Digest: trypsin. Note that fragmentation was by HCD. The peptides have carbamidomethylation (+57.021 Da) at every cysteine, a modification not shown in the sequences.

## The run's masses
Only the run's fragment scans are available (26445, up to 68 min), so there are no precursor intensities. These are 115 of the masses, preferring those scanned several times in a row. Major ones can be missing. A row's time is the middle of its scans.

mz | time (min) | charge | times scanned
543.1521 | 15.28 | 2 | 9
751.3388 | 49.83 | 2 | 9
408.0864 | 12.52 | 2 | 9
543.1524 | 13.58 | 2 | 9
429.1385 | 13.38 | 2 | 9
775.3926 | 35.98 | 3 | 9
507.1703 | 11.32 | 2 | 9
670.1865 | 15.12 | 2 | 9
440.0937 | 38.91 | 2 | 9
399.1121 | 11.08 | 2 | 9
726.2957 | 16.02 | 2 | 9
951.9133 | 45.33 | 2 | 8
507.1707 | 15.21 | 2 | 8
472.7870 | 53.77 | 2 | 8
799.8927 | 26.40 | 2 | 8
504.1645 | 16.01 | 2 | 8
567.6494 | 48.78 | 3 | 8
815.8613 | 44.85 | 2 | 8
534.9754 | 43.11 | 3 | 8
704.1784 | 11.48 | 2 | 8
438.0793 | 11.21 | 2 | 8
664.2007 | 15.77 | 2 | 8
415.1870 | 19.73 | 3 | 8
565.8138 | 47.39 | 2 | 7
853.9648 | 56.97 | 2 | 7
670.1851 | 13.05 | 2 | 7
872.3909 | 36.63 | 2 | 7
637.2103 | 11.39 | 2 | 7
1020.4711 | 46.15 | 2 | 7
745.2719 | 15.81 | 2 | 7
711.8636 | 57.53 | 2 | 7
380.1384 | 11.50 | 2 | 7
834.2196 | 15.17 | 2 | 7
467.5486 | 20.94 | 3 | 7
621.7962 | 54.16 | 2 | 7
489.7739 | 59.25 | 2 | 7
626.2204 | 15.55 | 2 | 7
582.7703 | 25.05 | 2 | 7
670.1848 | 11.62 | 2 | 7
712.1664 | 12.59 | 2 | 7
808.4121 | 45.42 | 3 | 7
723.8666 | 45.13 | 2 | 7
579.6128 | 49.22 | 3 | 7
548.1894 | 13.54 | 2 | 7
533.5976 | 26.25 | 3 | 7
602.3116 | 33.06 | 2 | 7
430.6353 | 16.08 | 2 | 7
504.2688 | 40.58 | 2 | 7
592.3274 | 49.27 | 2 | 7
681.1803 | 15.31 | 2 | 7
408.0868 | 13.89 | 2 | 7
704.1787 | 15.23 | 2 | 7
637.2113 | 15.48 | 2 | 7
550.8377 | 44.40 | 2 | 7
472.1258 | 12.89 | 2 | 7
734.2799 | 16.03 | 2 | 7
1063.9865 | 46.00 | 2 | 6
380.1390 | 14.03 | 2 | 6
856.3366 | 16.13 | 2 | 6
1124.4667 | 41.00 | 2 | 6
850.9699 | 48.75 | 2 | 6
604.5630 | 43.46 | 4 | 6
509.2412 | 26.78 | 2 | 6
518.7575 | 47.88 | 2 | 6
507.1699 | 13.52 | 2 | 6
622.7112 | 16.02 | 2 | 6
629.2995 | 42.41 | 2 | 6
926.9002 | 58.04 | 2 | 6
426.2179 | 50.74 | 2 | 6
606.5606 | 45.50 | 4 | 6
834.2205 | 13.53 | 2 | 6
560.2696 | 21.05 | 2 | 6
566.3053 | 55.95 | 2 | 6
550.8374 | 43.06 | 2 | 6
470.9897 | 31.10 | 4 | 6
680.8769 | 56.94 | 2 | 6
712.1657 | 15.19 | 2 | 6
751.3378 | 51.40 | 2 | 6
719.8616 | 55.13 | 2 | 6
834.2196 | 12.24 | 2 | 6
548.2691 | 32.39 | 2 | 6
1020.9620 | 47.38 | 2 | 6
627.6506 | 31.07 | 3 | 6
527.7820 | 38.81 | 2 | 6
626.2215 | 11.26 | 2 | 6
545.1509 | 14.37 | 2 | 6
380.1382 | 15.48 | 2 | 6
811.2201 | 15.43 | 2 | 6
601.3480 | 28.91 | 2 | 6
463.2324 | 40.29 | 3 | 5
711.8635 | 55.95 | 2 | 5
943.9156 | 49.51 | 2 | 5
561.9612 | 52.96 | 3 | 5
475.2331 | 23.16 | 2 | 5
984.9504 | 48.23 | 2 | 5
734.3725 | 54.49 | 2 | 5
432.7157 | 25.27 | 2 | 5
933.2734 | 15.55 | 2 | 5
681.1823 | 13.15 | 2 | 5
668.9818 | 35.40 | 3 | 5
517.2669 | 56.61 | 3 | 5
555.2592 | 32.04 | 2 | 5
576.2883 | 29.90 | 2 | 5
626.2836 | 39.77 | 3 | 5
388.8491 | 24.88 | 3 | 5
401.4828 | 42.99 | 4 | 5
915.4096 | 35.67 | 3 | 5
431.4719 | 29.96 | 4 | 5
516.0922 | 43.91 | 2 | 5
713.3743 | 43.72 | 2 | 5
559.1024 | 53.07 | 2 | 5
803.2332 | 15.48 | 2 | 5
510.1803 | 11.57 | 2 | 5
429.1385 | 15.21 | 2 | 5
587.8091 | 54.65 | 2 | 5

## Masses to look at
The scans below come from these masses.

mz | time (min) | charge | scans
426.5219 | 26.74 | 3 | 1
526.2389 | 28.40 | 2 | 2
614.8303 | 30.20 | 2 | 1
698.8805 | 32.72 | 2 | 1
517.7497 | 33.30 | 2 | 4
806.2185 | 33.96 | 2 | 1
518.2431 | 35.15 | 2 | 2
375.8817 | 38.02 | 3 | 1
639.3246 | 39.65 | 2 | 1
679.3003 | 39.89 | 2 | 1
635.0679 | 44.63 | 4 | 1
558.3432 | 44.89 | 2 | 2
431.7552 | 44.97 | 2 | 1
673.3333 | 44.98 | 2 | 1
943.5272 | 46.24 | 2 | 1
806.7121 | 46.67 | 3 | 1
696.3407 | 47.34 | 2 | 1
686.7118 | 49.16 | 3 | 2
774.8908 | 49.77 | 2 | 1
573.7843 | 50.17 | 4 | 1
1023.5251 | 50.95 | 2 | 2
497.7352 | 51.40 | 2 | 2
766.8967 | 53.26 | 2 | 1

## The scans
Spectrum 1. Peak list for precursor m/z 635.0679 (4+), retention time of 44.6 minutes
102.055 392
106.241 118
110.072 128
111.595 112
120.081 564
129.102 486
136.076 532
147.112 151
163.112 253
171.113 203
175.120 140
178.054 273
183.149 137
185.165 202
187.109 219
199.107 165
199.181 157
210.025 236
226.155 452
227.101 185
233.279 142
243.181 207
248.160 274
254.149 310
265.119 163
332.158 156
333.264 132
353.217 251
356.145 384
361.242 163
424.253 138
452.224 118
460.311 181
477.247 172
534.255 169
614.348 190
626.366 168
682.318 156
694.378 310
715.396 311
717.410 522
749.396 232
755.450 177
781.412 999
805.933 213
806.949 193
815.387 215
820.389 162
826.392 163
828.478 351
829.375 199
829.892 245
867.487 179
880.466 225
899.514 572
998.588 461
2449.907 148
Candidate: VSYKGEDKTFFPEEVSSM[Oxidation]VLTK
Est. probability: 0.90
Runners-up: none
Fragment annotation: [(102.06, "E immonium"), (120.08, "F immonium"), (129.10, "y1-H2O"), (136.08, "Y immonium"), (147.11, "y1"), (187.11, "b2"), (248.16, "y2"), (332.16, "b3-H2O"), (356.15, "internal-PEE"), (361.24, "y3"), (460.31, "y4"), (694.38, "y6"), (717.41, "y7-CH4SO"), (781.41, "y7"), (820.39, "b14-H2O 2+"), (829.38, "b14 2+"), (880.47, "y8")]

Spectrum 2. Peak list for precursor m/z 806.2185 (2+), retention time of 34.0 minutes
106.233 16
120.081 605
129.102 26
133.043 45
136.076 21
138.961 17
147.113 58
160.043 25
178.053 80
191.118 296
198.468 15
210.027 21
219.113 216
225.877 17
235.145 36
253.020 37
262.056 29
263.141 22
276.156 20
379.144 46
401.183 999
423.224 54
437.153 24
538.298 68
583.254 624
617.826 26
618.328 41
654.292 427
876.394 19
Candidate: unidentified

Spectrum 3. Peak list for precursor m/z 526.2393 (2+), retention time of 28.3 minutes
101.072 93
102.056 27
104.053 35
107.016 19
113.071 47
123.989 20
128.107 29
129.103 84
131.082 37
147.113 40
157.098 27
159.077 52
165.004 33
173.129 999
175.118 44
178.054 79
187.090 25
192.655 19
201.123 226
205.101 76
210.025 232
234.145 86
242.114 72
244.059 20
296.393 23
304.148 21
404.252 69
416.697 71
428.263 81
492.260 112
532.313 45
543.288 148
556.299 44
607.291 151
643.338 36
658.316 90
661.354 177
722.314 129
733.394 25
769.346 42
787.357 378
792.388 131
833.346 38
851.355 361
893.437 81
Candidate: TVEDN[Deamidated]GM[Oxidation]LR
Est. probability: 0.99
Runners-up: none
Fragment annotation: [(102.06, "E immonium"), (104.05, "M immonium"), (173.13, "a2"), (175.12, "y1"), (201.12, "b2"), (304.15, "y5 2+"), (428.26, "y4-CH4SO"), (492.26, "y4"), (543.29, "y5-CH4SO"), (607.29, "y5"), (658.32, "y6-CH4SO"), (722.31, "y6"), (787.36, "y7-CH4SO"), (833.35, "y7-H2O"), (851.36, "y7")]

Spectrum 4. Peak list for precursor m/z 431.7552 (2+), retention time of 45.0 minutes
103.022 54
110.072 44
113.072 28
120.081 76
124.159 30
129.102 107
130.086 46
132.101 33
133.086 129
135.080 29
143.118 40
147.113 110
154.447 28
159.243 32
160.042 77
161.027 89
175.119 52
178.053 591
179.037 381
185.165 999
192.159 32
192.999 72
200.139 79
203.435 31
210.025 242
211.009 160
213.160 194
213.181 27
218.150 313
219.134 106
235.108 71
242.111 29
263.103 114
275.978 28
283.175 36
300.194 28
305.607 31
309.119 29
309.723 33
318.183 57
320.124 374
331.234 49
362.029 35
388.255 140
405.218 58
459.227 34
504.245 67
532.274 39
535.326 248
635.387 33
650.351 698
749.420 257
Candidate: LVDFGLAK
Est. probability: 0.99
Runners-up: none
Fragment annotation: [(120.08, "F immonium"), (129.10, "y1-H2O"), (130.09, "y1-NH3"), (147.11, "y1"), (185.17, "a2"), (200.14, "y2-H2O"), (213.16, "b2"), (218.15, "y2"), (235.11, "internal-DF-CO"), (263.10, "internal-DF"), (300.19, "a3"), (318.18, "internal-FGL"), (320.12, "internal-DFG"), (331.23, "y3"), (388.26, "y4"), (532.27, "b5"), (535.33, "y5"), (650.35, "y6"), (749.42, "y7")]

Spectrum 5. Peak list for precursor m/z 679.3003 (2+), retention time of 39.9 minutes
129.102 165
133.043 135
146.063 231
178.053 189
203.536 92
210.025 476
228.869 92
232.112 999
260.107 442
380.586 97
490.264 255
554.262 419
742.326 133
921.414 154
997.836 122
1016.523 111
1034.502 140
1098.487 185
Candidate: CVLNEGMPM[Oxidation]YK
Est. probability: 0.90
Runners-up: none
Fragment annotation: [(129.10, "y1-H2O"), (133.04, "a1"), (232.11, "a2"), (260.11, "b2"), (490.26, "y4-CH4SO"), (554.26, "y4"), (742.33, "y6"), (921.41, "y8-CH4SO"), (1034.50, "y9-CH4SO"), (1098.49, "y9")]

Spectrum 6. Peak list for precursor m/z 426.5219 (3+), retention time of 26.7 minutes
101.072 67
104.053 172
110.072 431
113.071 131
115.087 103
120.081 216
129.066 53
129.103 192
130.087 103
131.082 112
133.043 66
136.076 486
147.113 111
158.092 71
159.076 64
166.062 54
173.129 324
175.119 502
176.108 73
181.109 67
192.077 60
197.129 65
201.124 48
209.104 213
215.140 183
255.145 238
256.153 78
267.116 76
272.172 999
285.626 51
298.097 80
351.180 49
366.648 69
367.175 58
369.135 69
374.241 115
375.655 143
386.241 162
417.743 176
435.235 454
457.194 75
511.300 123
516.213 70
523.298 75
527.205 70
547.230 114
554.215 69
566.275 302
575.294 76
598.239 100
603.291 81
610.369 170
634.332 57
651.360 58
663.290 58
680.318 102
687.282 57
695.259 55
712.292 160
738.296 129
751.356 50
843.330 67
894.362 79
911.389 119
Candidate: GTAHCANMYPR
Est. probability: 0.99
Runners-up: none
Fragment annotation: [(104.05, "M immonium"), (110.07, "H immonium"), (131.08, "a2"), (133.04, "C(cam) immonium"), (136.08, "Y immonium"), (158.09, "y1-NH3"), (159.08, "b2"), (175.12, "y1"), (181.11, "internal-AH-CO"), (209.10, "internal-AH"), (255.15, "y2-NH3"), (272.17, "y2"), (298.10, "internal-HC"), (367.18, "b4"), (369.14, "internal-AHC"), (435.24, "y3"), (516.21, "y8-NH3 2+"), (527.21, "b5"), (566.28, "y4"), (598.24, "b6"), (663.29, "y5-NH3"), (680.32, "y5"), (695.26, "b7-NH3"), (712.29, "b7"), (751.36, "y6"), (843.33, "b8"), (894.36, "y7-NH3"), (911.39, "y7")]

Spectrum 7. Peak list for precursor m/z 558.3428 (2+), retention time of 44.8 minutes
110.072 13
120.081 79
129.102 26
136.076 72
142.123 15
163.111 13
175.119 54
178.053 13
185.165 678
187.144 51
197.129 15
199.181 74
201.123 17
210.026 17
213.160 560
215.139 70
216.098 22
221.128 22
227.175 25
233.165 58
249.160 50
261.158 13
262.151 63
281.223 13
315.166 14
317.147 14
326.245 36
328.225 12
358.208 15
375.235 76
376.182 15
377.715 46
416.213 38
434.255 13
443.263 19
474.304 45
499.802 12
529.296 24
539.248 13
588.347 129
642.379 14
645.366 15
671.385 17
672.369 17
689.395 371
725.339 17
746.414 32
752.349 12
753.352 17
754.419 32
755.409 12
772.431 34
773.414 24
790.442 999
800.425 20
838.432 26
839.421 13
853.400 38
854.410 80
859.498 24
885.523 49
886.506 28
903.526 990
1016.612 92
Candidate: VLITTNVLSR
Est. probability: 0.99
Runners-up: none
Fragment annotation: [(175.12, "y1"), (185.17, "a2"), (187.14, "internal-IT-CO"), (197.13, "internal-IT-H2O"), (199.18, "internal-LI-CO"), (201.12, "internal-LS"), (213.16, "b2"), (215.14, "internal-IT"), (216.10, "internal-TN"), (227.18, "internal-LI"), (262.15, "y2"), (315.17, "internal-TNV"), (317.15, "internal-TTN"), (326.25, "b3"), (328.23, "internal-LIT"), (358.21, "y3-NH3"), (375.24, "y3"), (416.21, "internal-TTNV"), (443.26, "y8-H2O 2+"), (474.30, "y4"), (499.80, "y9-H2O 2+"), (588.35, "y5"), (642.38, "b6"), (671.39, "y6-H2O"), (672.37, "y6-NH3"), (689.40, "y6"), (772.43, "y7-H2O"), (773.41, "y7-NH3"), (790.44, "y7"), (885.52, "y8-H2O"), (886.51, "y8-NH3"), (903.53, "y8"), (1016.61, "y9")]

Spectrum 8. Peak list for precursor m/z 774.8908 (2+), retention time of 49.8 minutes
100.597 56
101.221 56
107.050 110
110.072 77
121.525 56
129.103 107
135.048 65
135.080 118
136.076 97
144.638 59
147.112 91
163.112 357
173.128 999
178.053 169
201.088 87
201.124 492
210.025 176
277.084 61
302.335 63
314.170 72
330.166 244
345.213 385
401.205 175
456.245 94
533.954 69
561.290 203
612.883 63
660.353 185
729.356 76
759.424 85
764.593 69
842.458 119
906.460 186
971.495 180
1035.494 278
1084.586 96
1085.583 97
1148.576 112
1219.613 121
Candidate: SLEALEM[Oxidation]VVSEPTK
Est. probability: 0.90
Runners-up: none
Fragment annotation: [(129.10, "y1-H2O"), (147.11, "y1"), (173.13, "a2"), (201.09, "internal-EA"), (201.12, "b2"), (277.08, "internal-EM[Oxidation]"), (314.17, "internal-LEA"), (330.17, "b3"), (345.21, "y3"), (401.21, "b4"), (456.25, "y4-H2O"), (561.29, "y5"), (660.35, "y6"), (759.42, "y7"), (842.46, "y8-CH4SO"), (906.46, "y8"), (1035.49, "y9"), (1084.59, "y10-CH4SO"), (1085.58, "y10-CH4SO 13C"), (1148.58, "y10"), (1219.61, "y11")]

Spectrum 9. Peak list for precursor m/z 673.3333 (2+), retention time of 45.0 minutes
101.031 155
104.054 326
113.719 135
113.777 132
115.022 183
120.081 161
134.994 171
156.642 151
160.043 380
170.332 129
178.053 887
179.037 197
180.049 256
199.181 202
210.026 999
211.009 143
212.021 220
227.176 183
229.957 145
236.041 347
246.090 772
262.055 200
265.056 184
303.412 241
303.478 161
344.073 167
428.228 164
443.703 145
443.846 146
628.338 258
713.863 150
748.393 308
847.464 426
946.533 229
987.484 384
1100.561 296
Candidate: MNIDLMSISGHK
Est. probability: 0.90
Runners-up: none
Fragment annotation: [(104.05, "M immonium"), (246.09, "b2"), (428.23, "y4"), (628.34, "y6"), (987.48, "y9"), (1100.56, "y10")]

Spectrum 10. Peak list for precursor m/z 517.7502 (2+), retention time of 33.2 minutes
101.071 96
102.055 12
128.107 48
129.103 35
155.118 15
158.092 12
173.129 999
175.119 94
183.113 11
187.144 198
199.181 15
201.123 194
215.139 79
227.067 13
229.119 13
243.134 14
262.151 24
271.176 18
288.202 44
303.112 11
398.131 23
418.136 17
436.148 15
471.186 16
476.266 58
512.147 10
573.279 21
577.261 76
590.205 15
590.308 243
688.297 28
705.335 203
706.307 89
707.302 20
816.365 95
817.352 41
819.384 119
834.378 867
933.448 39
Relative to scan 3, this peptide measures about 16.98 Da lighter. Recurring here: that scan's b2 and y1. Moved by the same mass: that scan's y5 to 590.31, y6 to 705.34, y7 to 834.38.
Candidate: TVEDNGMLR
Est. probability: 0.99
Runners-up: none
Fragment annotation: [(102.06, "E immonium"), (158.09, "y1-NH3"), (173.13, "a2"), (175.12, "y1"), (183.11, "b2-H2O"), (201.12, "b2"), (229.12, "internal-VE"), (271.18, "y2-NH3"), (288.20, "y2"), (303.11, "internal-NGM"), (418.14, "internal-DNGM"), (476.27, "y4"), (573.28, "y5-NH3"), (590.31, "y5"), (705.34, "y6"), (816.37, "y7-H2O"), (817.35, "y7-NH3"), (834.38, "y7"), (933.45, "y8")]

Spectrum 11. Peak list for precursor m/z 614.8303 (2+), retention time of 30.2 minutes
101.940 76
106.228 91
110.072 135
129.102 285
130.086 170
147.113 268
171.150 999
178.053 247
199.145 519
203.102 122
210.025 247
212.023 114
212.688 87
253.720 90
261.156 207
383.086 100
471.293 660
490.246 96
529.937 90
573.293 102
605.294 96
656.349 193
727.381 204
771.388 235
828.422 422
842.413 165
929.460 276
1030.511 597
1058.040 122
Candidate: VVTTGGQDPINK
Est. probability: 0.99
Runners-up: none
Fragment annotation: [(129.10, "y1-H2O"), (130.09, "y1-NH3"), (147.11, "y1"), (171.15, "a2"), (199.15, "b2"), (203.10, "internal-TT"), (261.16, "y2"), (471.29, "y4"), (828.42, "y8"), (929.46, "y9"), (1030.51, "y10")]

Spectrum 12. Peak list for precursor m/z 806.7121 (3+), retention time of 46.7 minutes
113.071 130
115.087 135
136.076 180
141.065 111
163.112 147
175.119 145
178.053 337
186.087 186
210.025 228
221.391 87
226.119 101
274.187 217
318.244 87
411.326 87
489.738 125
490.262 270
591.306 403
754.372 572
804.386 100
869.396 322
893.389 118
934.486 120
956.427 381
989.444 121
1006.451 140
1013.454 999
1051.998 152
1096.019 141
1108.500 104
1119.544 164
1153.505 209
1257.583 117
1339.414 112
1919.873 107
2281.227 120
Candidate: ANNNNIDHLLERGSDYTSEVR at M+1
Est. probability: 0.30
Runners-up: ANNN[Deamidated]NIDHLLERGSDYTSEVR (prob. 0.25); ANN[Deamidated]NNIDHLLERGSDYTSEVR (prob. 0.20); ANNNN[Deamidated]IDHLLERGSDYTSEVR (prob. 0.15)
The extra dalton could be deamidation or an isotope peak.
Fragment annotation for the leading candidate: [(136.08, "Y immonium"), (175.12, "y1"), (186.09, "b2"), (274.19, "y2"), (490.26, "y4"), (591.31, "y5"), (754.37, "y6"), (869.40, "y7"), (893.39, "b8"), (956.43, "y8"), (989.44, "b9-NH3"), (1006.45, "b9"), (1013.45, "y9"), (1119.54, "b10")]

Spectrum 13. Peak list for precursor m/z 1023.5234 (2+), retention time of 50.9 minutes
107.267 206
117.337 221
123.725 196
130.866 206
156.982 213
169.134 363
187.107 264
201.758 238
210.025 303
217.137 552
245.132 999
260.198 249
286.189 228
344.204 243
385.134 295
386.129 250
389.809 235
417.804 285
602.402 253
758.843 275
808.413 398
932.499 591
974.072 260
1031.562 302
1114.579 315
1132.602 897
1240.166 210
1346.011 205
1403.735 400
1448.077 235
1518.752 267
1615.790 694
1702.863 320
Candidate: LMVSPDGDVTVTNDGATILK
Est. probability: 0.90
Runners-up: none
Fragment annotation: [(187.11, "internal-VS"), (217.14, "a2"), (245.13, "b2"), (260.20, "y2"), (344.20, "b3"), (385.13, "internal-PDGD"), (808.41, "y16 2+"), (932.50, "y9"), (1031.56, "y10"), (1132.60, "y11"), (1403.74, "y14"), (1518.75, "y15"), (1615.79, "y16"), (1702.86, "y17")]

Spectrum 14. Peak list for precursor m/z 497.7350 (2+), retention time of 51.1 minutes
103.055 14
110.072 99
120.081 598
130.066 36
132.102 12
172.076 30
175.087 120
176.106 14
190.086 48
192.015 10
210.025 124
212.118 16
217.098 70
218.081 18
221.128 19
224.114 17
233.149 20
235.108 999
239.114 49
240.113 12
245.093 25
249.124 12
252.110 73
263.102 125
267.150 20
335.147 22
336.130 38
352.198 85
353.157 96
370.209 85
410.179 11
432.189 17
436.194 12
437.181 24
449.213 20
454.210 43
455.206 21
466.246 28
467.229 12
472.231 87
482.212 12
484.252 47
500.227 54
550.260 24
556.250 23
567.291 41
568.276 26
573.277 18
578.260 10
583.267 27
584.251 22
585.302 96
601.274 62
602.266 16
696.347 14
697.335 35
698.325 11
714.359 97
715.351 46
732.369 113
Candidate: DFFTNHTL
Est. probability: 0.99
Runners-up: none
Fragment annotation: [(110.07, "H immonium"), (120.08, "F immonium"), (132.10, "y1"), (221.13, "internal-FT-CO"), (224.11, "internal-NH-CO"), (233.15, "y2"), (235.11, "a2"), (239.11, "internal-HT"), (245.09, "b2-H2O"), (249.12, "internal-FT"), (252.11, "internal-NH"), (263.10, "b2"), (335.15, "internal-TNH-H2O"), (352.20, "y3-H2O"), (353.16, "internal-TNH"), (370.21, "y3"), (432.19, "b7 2+"), (466.25, "y4-H2O"), (467.23, "y4-NH3"), (484.25, "y4"), (500.23, "internal-FTNH"), (567.29, "y5-H2O"), (568.28, "y5-NH3"), (585.30, "y5"), (714.36, "y6-H2O"), (715.35, "y6-NH3"), (732.37, "y6")]

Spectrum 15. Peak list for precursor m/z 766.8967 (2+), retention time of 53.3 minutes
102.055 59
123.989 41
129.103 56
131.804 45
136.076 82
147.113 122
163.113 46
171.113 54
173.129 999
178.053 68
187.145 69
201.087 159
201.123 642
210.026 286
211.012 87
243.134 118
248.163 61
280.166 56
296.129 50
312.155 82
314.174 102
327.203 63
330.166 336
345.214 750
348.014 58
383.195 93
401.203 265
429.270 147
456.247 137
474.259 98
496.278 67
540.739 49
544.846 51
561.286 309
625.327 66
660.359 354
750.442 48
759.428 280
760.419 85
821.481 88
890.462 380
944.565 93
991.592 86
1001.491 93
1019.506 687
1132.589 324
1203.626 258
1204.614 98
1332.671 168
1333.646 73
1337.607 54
Compared with scan 8, the neutral mass is about 15.99 Da lighter. Recurring here: that scan's b2, b3, b4, y1, y3, y5, y6 and y7. Shifted by that mass: scan 8's y8 to 890.46, y9 to 1019.51, y10 to 1132.59, y11 to 1203.63.
Candidate: SLEALEMVVSEPTK
Est. probability: 0.99
Runners-up: none
Fragment annotation: [(102.06, "E immonium"), (129.10, "y1-H2O"), (147.11, "y1"), (173.13, "a2"), (201.09, "internal-EA"), (201.12, "b2"), (243.13, "internal-LE"), (248.16, "y2"), (312.16, "b3-H2O"), (314.17, "internal-LEA"), (327.20, "y3-H2O"), (330.17, "b3"), (345.21, "y3"), (383.20, "b4-H2O"), (401.20, "b4"), (456.25, "y4-H2O"), (474.26, "y4"), (496.28, "b5-H2O"), (561.29, "y5"), (625.33, "b6-H2O"), (660.36, "y6"), (759.43, "y7"), (890.46, "y8"), (1001.49, "y9-H2O"), (1019.51, "y9"), (1132.59, "y10"), (1203.63, "y11"), (1332.67, "y12")]

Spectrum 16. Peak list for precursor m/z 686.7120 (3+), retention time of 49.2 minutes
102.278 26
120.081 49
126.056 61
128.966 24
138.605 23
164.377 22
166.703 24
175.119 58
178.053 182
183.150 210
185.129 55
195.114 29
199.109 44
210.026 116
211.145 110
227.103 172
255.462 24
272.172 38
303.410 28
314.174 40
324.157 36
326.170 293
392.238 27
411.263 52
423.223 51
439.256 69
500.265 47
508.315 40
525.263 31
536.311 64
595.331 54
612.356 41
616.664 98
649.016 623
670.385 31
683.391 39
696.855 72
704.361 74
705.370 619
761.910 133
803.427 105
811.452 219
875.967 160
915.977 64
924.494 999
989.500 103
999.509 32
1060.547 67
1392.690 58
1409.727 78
Candidate: IPPEVIPALENCLPSRPR
Est. probability: 0.99
Runners-up: none
Fragment annotation: [(175.12, "y1"), (183.15, "a2"), (185.13, "internal-AL"), (195.11, "internal-PP"), (199.11, "internal-PE-CO"), (211.15, "b2"), (227.10, "internal-PE"), (272.17, "y2"), (324.16, "internal-PPE"), (326.17, "internal-PEV"), (423.22, "internal-PPEV"), (439.26, "internal-PEVI"), (500.27, "y8 2+"), (508.32, "a5"), (536.31, "b5"), (595.33, "y5-NH3"), (612.36, "y5"), (616.66, "y16 3+"), (649.02, "y17 3+"), (696.86, "y12-NH3 2+"), (705.37, "y12 2+"), (761.91, "y13 2+"), (811.45, "y14 2+"), (875.97, "y15 2+"), (915.98, "y16-NH3 2+"), (924.49, "y16 2+"), (999.51, "y8"), (1392.69, "y12-NH3"), (1409.73, "y12")]

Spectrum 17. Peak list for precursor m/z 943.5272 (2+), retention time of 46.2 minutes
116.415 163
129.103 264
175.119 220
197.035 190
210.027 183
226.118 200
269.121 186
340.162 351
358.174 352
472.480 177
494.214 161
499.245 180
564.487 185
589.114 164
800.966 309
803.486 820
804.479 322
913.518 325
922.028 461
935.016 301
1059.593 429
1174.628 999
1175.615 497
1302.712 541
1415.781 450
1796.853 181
Candidate: ERALLKDQQPGTFLLR at M+1
Est. probability: 0.85
Runners-up: none
Fragment annotation: [(175.12, "y1"), (226.12, "internal-QP"), (269.12, "b2-NH3"), (340.16, "b3-NH3"), (803.49, "y7"), (913.52, "y8-H2O"), (1059.59, "y9"), (1174.63, "y10"), (1302.71, "y11"), (1415.78, "y12")]

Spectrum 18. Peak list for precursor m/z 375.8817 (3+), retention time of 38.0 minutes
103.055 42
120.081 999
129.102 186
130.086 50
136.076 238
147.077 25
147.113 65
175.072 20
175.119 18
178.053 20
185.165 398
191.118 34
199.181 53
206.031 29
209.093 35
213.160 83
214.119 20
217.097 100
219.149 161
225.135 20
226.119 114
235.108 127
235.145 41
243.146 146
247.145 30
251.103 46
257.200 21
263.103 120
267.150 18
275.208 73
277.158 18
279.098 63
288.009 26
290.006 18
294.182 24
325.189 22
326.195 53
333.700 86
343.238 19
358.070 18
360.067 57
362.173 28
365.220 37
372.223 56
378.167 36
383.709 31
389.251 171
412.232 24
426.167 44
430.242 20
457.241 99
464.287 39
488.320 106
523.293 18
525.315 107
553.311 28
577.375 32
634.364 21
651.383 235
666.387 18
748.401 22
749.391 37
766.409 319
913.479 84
Candidate: LVFDYVNKK
Est. probability: 0.99
Runners-up: none
Fragment annotation: [(120.08, "F immonium"), (129.10, "y1-H2O"), (130.09, "y1-NH3"), (136.08, "Y immonium"), (147.11, "y1"), (185.17, "a2"), (213.16, "b2"), (214.12, "internal-VN"), (219.15, "internal-VF-CO"), (235.11, "internal-FD-CO"), (243.15, "internal-NK"), (247.15, "internal-VF"), (251.10, "internal-DY-CO"), (257.20, "y2-H2O"), (263.10, "internal-FD"), (275.21, "y2"), (279.10, "internal-DY"), (326.20, "y5 2+"), (362.17, "internal-VFD"), (372.22, "y3-NH3"), (378.17, "internal-DYV"), (383.71, "y6 2+"), (389.25, "y3"), (426.17, "internal-FDY"), (457.24, "y7 2+"), (488.32, "y4"), (651.38, "y5"), (748.40, "y6-H2O"), (749.39, "y6-NH3"), (766.41, "y6"), (913.48, "y7")]

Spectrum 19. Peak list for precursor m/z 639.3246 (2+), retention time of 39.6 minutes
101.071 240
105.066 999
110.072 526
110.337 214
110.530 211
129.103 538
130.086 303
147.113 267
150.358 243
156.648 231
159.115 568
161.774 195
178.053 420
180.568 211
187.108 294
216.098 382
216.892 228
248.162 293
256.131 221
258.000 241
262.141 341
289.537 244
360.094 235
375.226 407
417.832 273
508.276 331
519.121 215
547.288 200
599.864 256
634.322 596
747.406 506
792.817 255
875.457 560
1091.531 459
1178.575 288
Candidate: VSSEQLCVLDK
Est. probability: 0.99
Runners-up: none
Fragment annotation: [(101.07, "Q immonium"), (129.10, "y1-H2O"), (130.09, "y1-NH3"), (147.11, "y1"), (159.12, "a2"), (187.11, "b2"), (256.13, "b3-H2O"), (262.14, "y2"), (375.23, "y3"), (634.32, "y5"), (747.41, "y6"), (875.46, "y7"), (1091.53, "y9"), (1178.58, "y10")]

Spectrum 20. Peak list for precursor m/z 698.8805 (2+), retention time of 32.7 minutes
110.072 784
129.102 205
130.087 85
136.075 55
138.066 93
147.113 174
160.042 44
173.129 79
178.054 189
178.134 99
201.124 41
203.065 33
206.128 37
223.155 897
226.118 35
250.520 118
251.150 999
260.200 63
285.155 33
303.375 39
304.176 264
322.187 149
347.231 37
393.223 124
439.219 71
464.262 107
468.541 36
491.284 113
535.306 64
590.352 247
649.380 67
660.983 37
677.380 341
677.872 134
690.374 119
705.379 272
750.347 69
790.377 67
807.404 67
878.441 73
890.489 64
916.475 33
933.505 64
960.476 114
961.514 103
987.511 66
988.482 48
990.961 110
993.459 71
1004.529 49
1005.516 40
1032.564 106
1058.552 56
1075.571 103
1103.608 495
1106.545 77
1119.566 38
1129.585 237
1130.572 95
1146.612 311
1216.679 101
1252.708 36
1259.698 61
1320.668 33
Candidate: HLAAAAR[Deamidated]DVGSSIK
Est. probability: 0.90
Runners-up: none
Fragment annotation: [(110.07, "H immonium"), (129.10, "y1-H2O"), (130.09, "y1-NH3"), (147.11, "y1"), (173.13, "internal-SI-CO"), (201.12, "internal-SI"), (223.16, "a2"), (251.15, "b2"), (260.20, "y2"), (285.16, "internal-AAAA"), (304.18, "b3-H2O"), (322.19, "b3"), (347.23, "y3"), (393.22, "b4"), (464.26, "b5"), (491.28, "y5"), (535.31, "b6"), (590.35, "y6"), (690.37, "parent-NH3 2+"), (705.38, "y7"), (790.38, "b8-NH3"), (807.40, "b8"), (916.48, "y9-NH3"), (933.51, "y9"), (987.51, "y10-NH3"), (1004.53, "y10"), (1058.55, "y11-NH3"), (1075.57, "y11"), (1119.57, "b12-H2O"), (1129.59, "y12-NH3"), (1146.61, "y12"), (1259.70, "y13")]

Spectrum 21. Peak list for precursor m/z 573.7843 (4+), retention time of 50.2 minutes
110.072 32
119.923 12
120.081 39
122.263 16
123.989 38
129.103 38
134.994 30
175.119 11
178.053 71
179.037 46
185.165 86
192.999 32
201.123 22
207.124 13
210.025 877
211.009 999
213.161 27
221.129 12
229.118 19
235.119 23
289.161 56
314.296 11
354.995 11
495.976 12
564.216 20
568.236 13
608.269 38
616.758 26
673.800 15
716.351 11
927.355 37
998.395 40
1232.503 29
Candidate: LVETFKDLLPHATFDCDNR at M+1
Est. probability: 0.90
Runners-up: none
Fragment annotation: [(110.07, "H immonium"), (120.08, "F immonium"), (175.12, "y1"), (185.17, "a2"), (213.16, "b2"), (289.16, "y2"), (564.22, "y4"), (568.24, "y9 2+"), (616.76, "y10 2+"), (927.36, "y7"), (998.40, "y8"), (1232.50, "y10")]

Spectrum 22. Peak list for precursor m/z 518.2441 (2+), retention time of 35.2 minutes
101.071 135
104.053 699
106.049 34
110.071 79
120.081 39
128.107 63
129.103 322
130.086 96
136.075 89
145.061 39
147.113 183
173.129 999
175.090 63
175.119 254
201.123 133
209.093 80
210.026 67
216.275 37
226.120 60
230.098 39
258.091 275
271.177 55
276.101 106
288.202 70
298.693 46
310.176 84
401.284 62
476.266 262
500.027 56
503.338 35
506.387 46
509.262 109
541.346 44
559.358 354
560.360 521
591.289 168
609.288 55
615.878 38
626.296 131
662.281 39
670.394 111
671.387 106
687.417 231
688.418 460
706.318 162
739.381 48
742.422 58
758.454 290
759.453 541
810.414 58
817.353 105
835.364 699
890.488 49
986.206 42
Compared with scan 10, the neutral mass is about 0.99 Da heavier. Recurring here: scan 10's b2, y1, y2 and y4. Moved by the same mass: that scan's y5 to 591.29, y6 to 706.32, y7 to 835.36.
Candidate: TVEDN[Deamidated]GMLR
Est. probability: 0.99
Runners-up: none
Fragment annotation: [(104.05, "M immonium"), (173.13, "a2"), (175.12, "y1"), (201.12, "b2"), (271.18, "y2-NH3"), (288.20, "y2"), (476.27, "y4"), (591.29, "y5"), (706.32, "y6"), (817.35, "y7-H2O"), (835.36, "y7")]

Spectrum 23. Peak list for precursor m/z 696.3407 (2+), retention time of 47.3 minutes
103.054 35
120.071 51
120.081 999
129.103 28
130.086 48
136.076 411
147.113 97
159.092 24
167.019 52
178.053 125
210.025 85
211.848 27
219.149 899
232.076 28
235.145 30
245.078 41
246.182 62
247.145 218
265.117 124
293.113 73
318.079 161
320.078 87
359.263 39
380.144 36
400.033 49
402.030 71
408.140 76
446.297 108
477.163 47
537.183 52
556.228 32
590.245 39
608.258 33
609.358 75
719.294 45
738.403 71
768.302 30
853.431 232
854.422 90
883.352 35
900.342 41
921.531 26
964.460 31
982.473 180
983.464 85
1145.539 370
Candidate: FVYEDEYSLVK
Est. probability: 0.99
Runners-up: none
Fragment annotation: [(120.08, "F immonium"), (129.10, "y1-H2O"), (130.09, "y1-NH3"), (136.08, "Y immonium"), (147.11, "y1"), (219.15, "a2"), (245.08, "internal-ED"), (246.18, "y2"), (247.15, "b2"), (265.12, "internal-YE-CO"), (293.11, "internal-YE"), (359.26, "y3"), (380.14, "internal-EYS"), (408.14, "internal-YED"), (446.30, "y4"), (537.18, "internal-YEDE"), (609.36, "y5"), (738.40, "y6"), (853.43, "y7"), (964.46, "y8-H2O"), (982.47, "y8"), (1145.54, "y9")]

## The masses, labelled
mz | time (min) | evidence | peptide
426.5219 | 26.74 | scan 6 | GTAHCANMYPR
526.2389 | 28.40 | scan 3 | TVEDN[Deamidated]GM[Oxidation]LR
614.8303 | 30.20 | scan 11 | VVTTGGQDPINK
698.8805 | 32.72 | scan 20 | HLAAAAR[Deamidated]DVGSSIK
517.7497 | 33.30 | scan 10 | TVEDNGMLR
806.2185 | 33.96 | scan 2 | unknown
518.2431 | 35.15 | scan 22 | TVEDN[Deamidated]GMLR
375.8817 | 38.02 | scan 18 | LVFDYVNKK
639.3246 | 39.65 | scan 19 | VSSEQLCVLDK
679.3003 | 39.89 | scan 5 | CVLNEGMPM[Oxidation]YK
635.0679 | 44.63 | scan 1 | VSYKGEDKTFFPEEVSSM[Oxidation]VLTK
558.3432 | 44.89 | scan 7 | VLITTNVLSR
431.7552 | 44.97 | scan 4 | LVDFGLAK
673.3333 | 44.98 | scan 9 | MNIDLMSISGHK
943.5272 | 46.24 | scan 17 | ERALLKDQQPGTFLLR at M+1
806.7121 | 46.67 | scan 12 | ANNNNIDHLLERGSDYTSEVR at M+1 (uncertain)
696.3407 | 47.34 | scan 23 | FVYEDEYSLVK
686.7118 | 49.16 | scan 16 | IPPEVIPALENCLPSRPR
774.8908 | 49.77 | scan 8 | SLEALEM[Oxidation]VVSEPTK
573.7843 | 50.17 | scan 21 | LVETFKDLLPHATFDCDNR at M+1
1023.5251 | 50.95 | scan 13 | LMVSPDGDVTVTNDGATILK
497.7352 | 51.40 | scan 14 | DFFTNHTL
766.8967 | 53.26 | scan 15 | SLEALEMVVSEPTK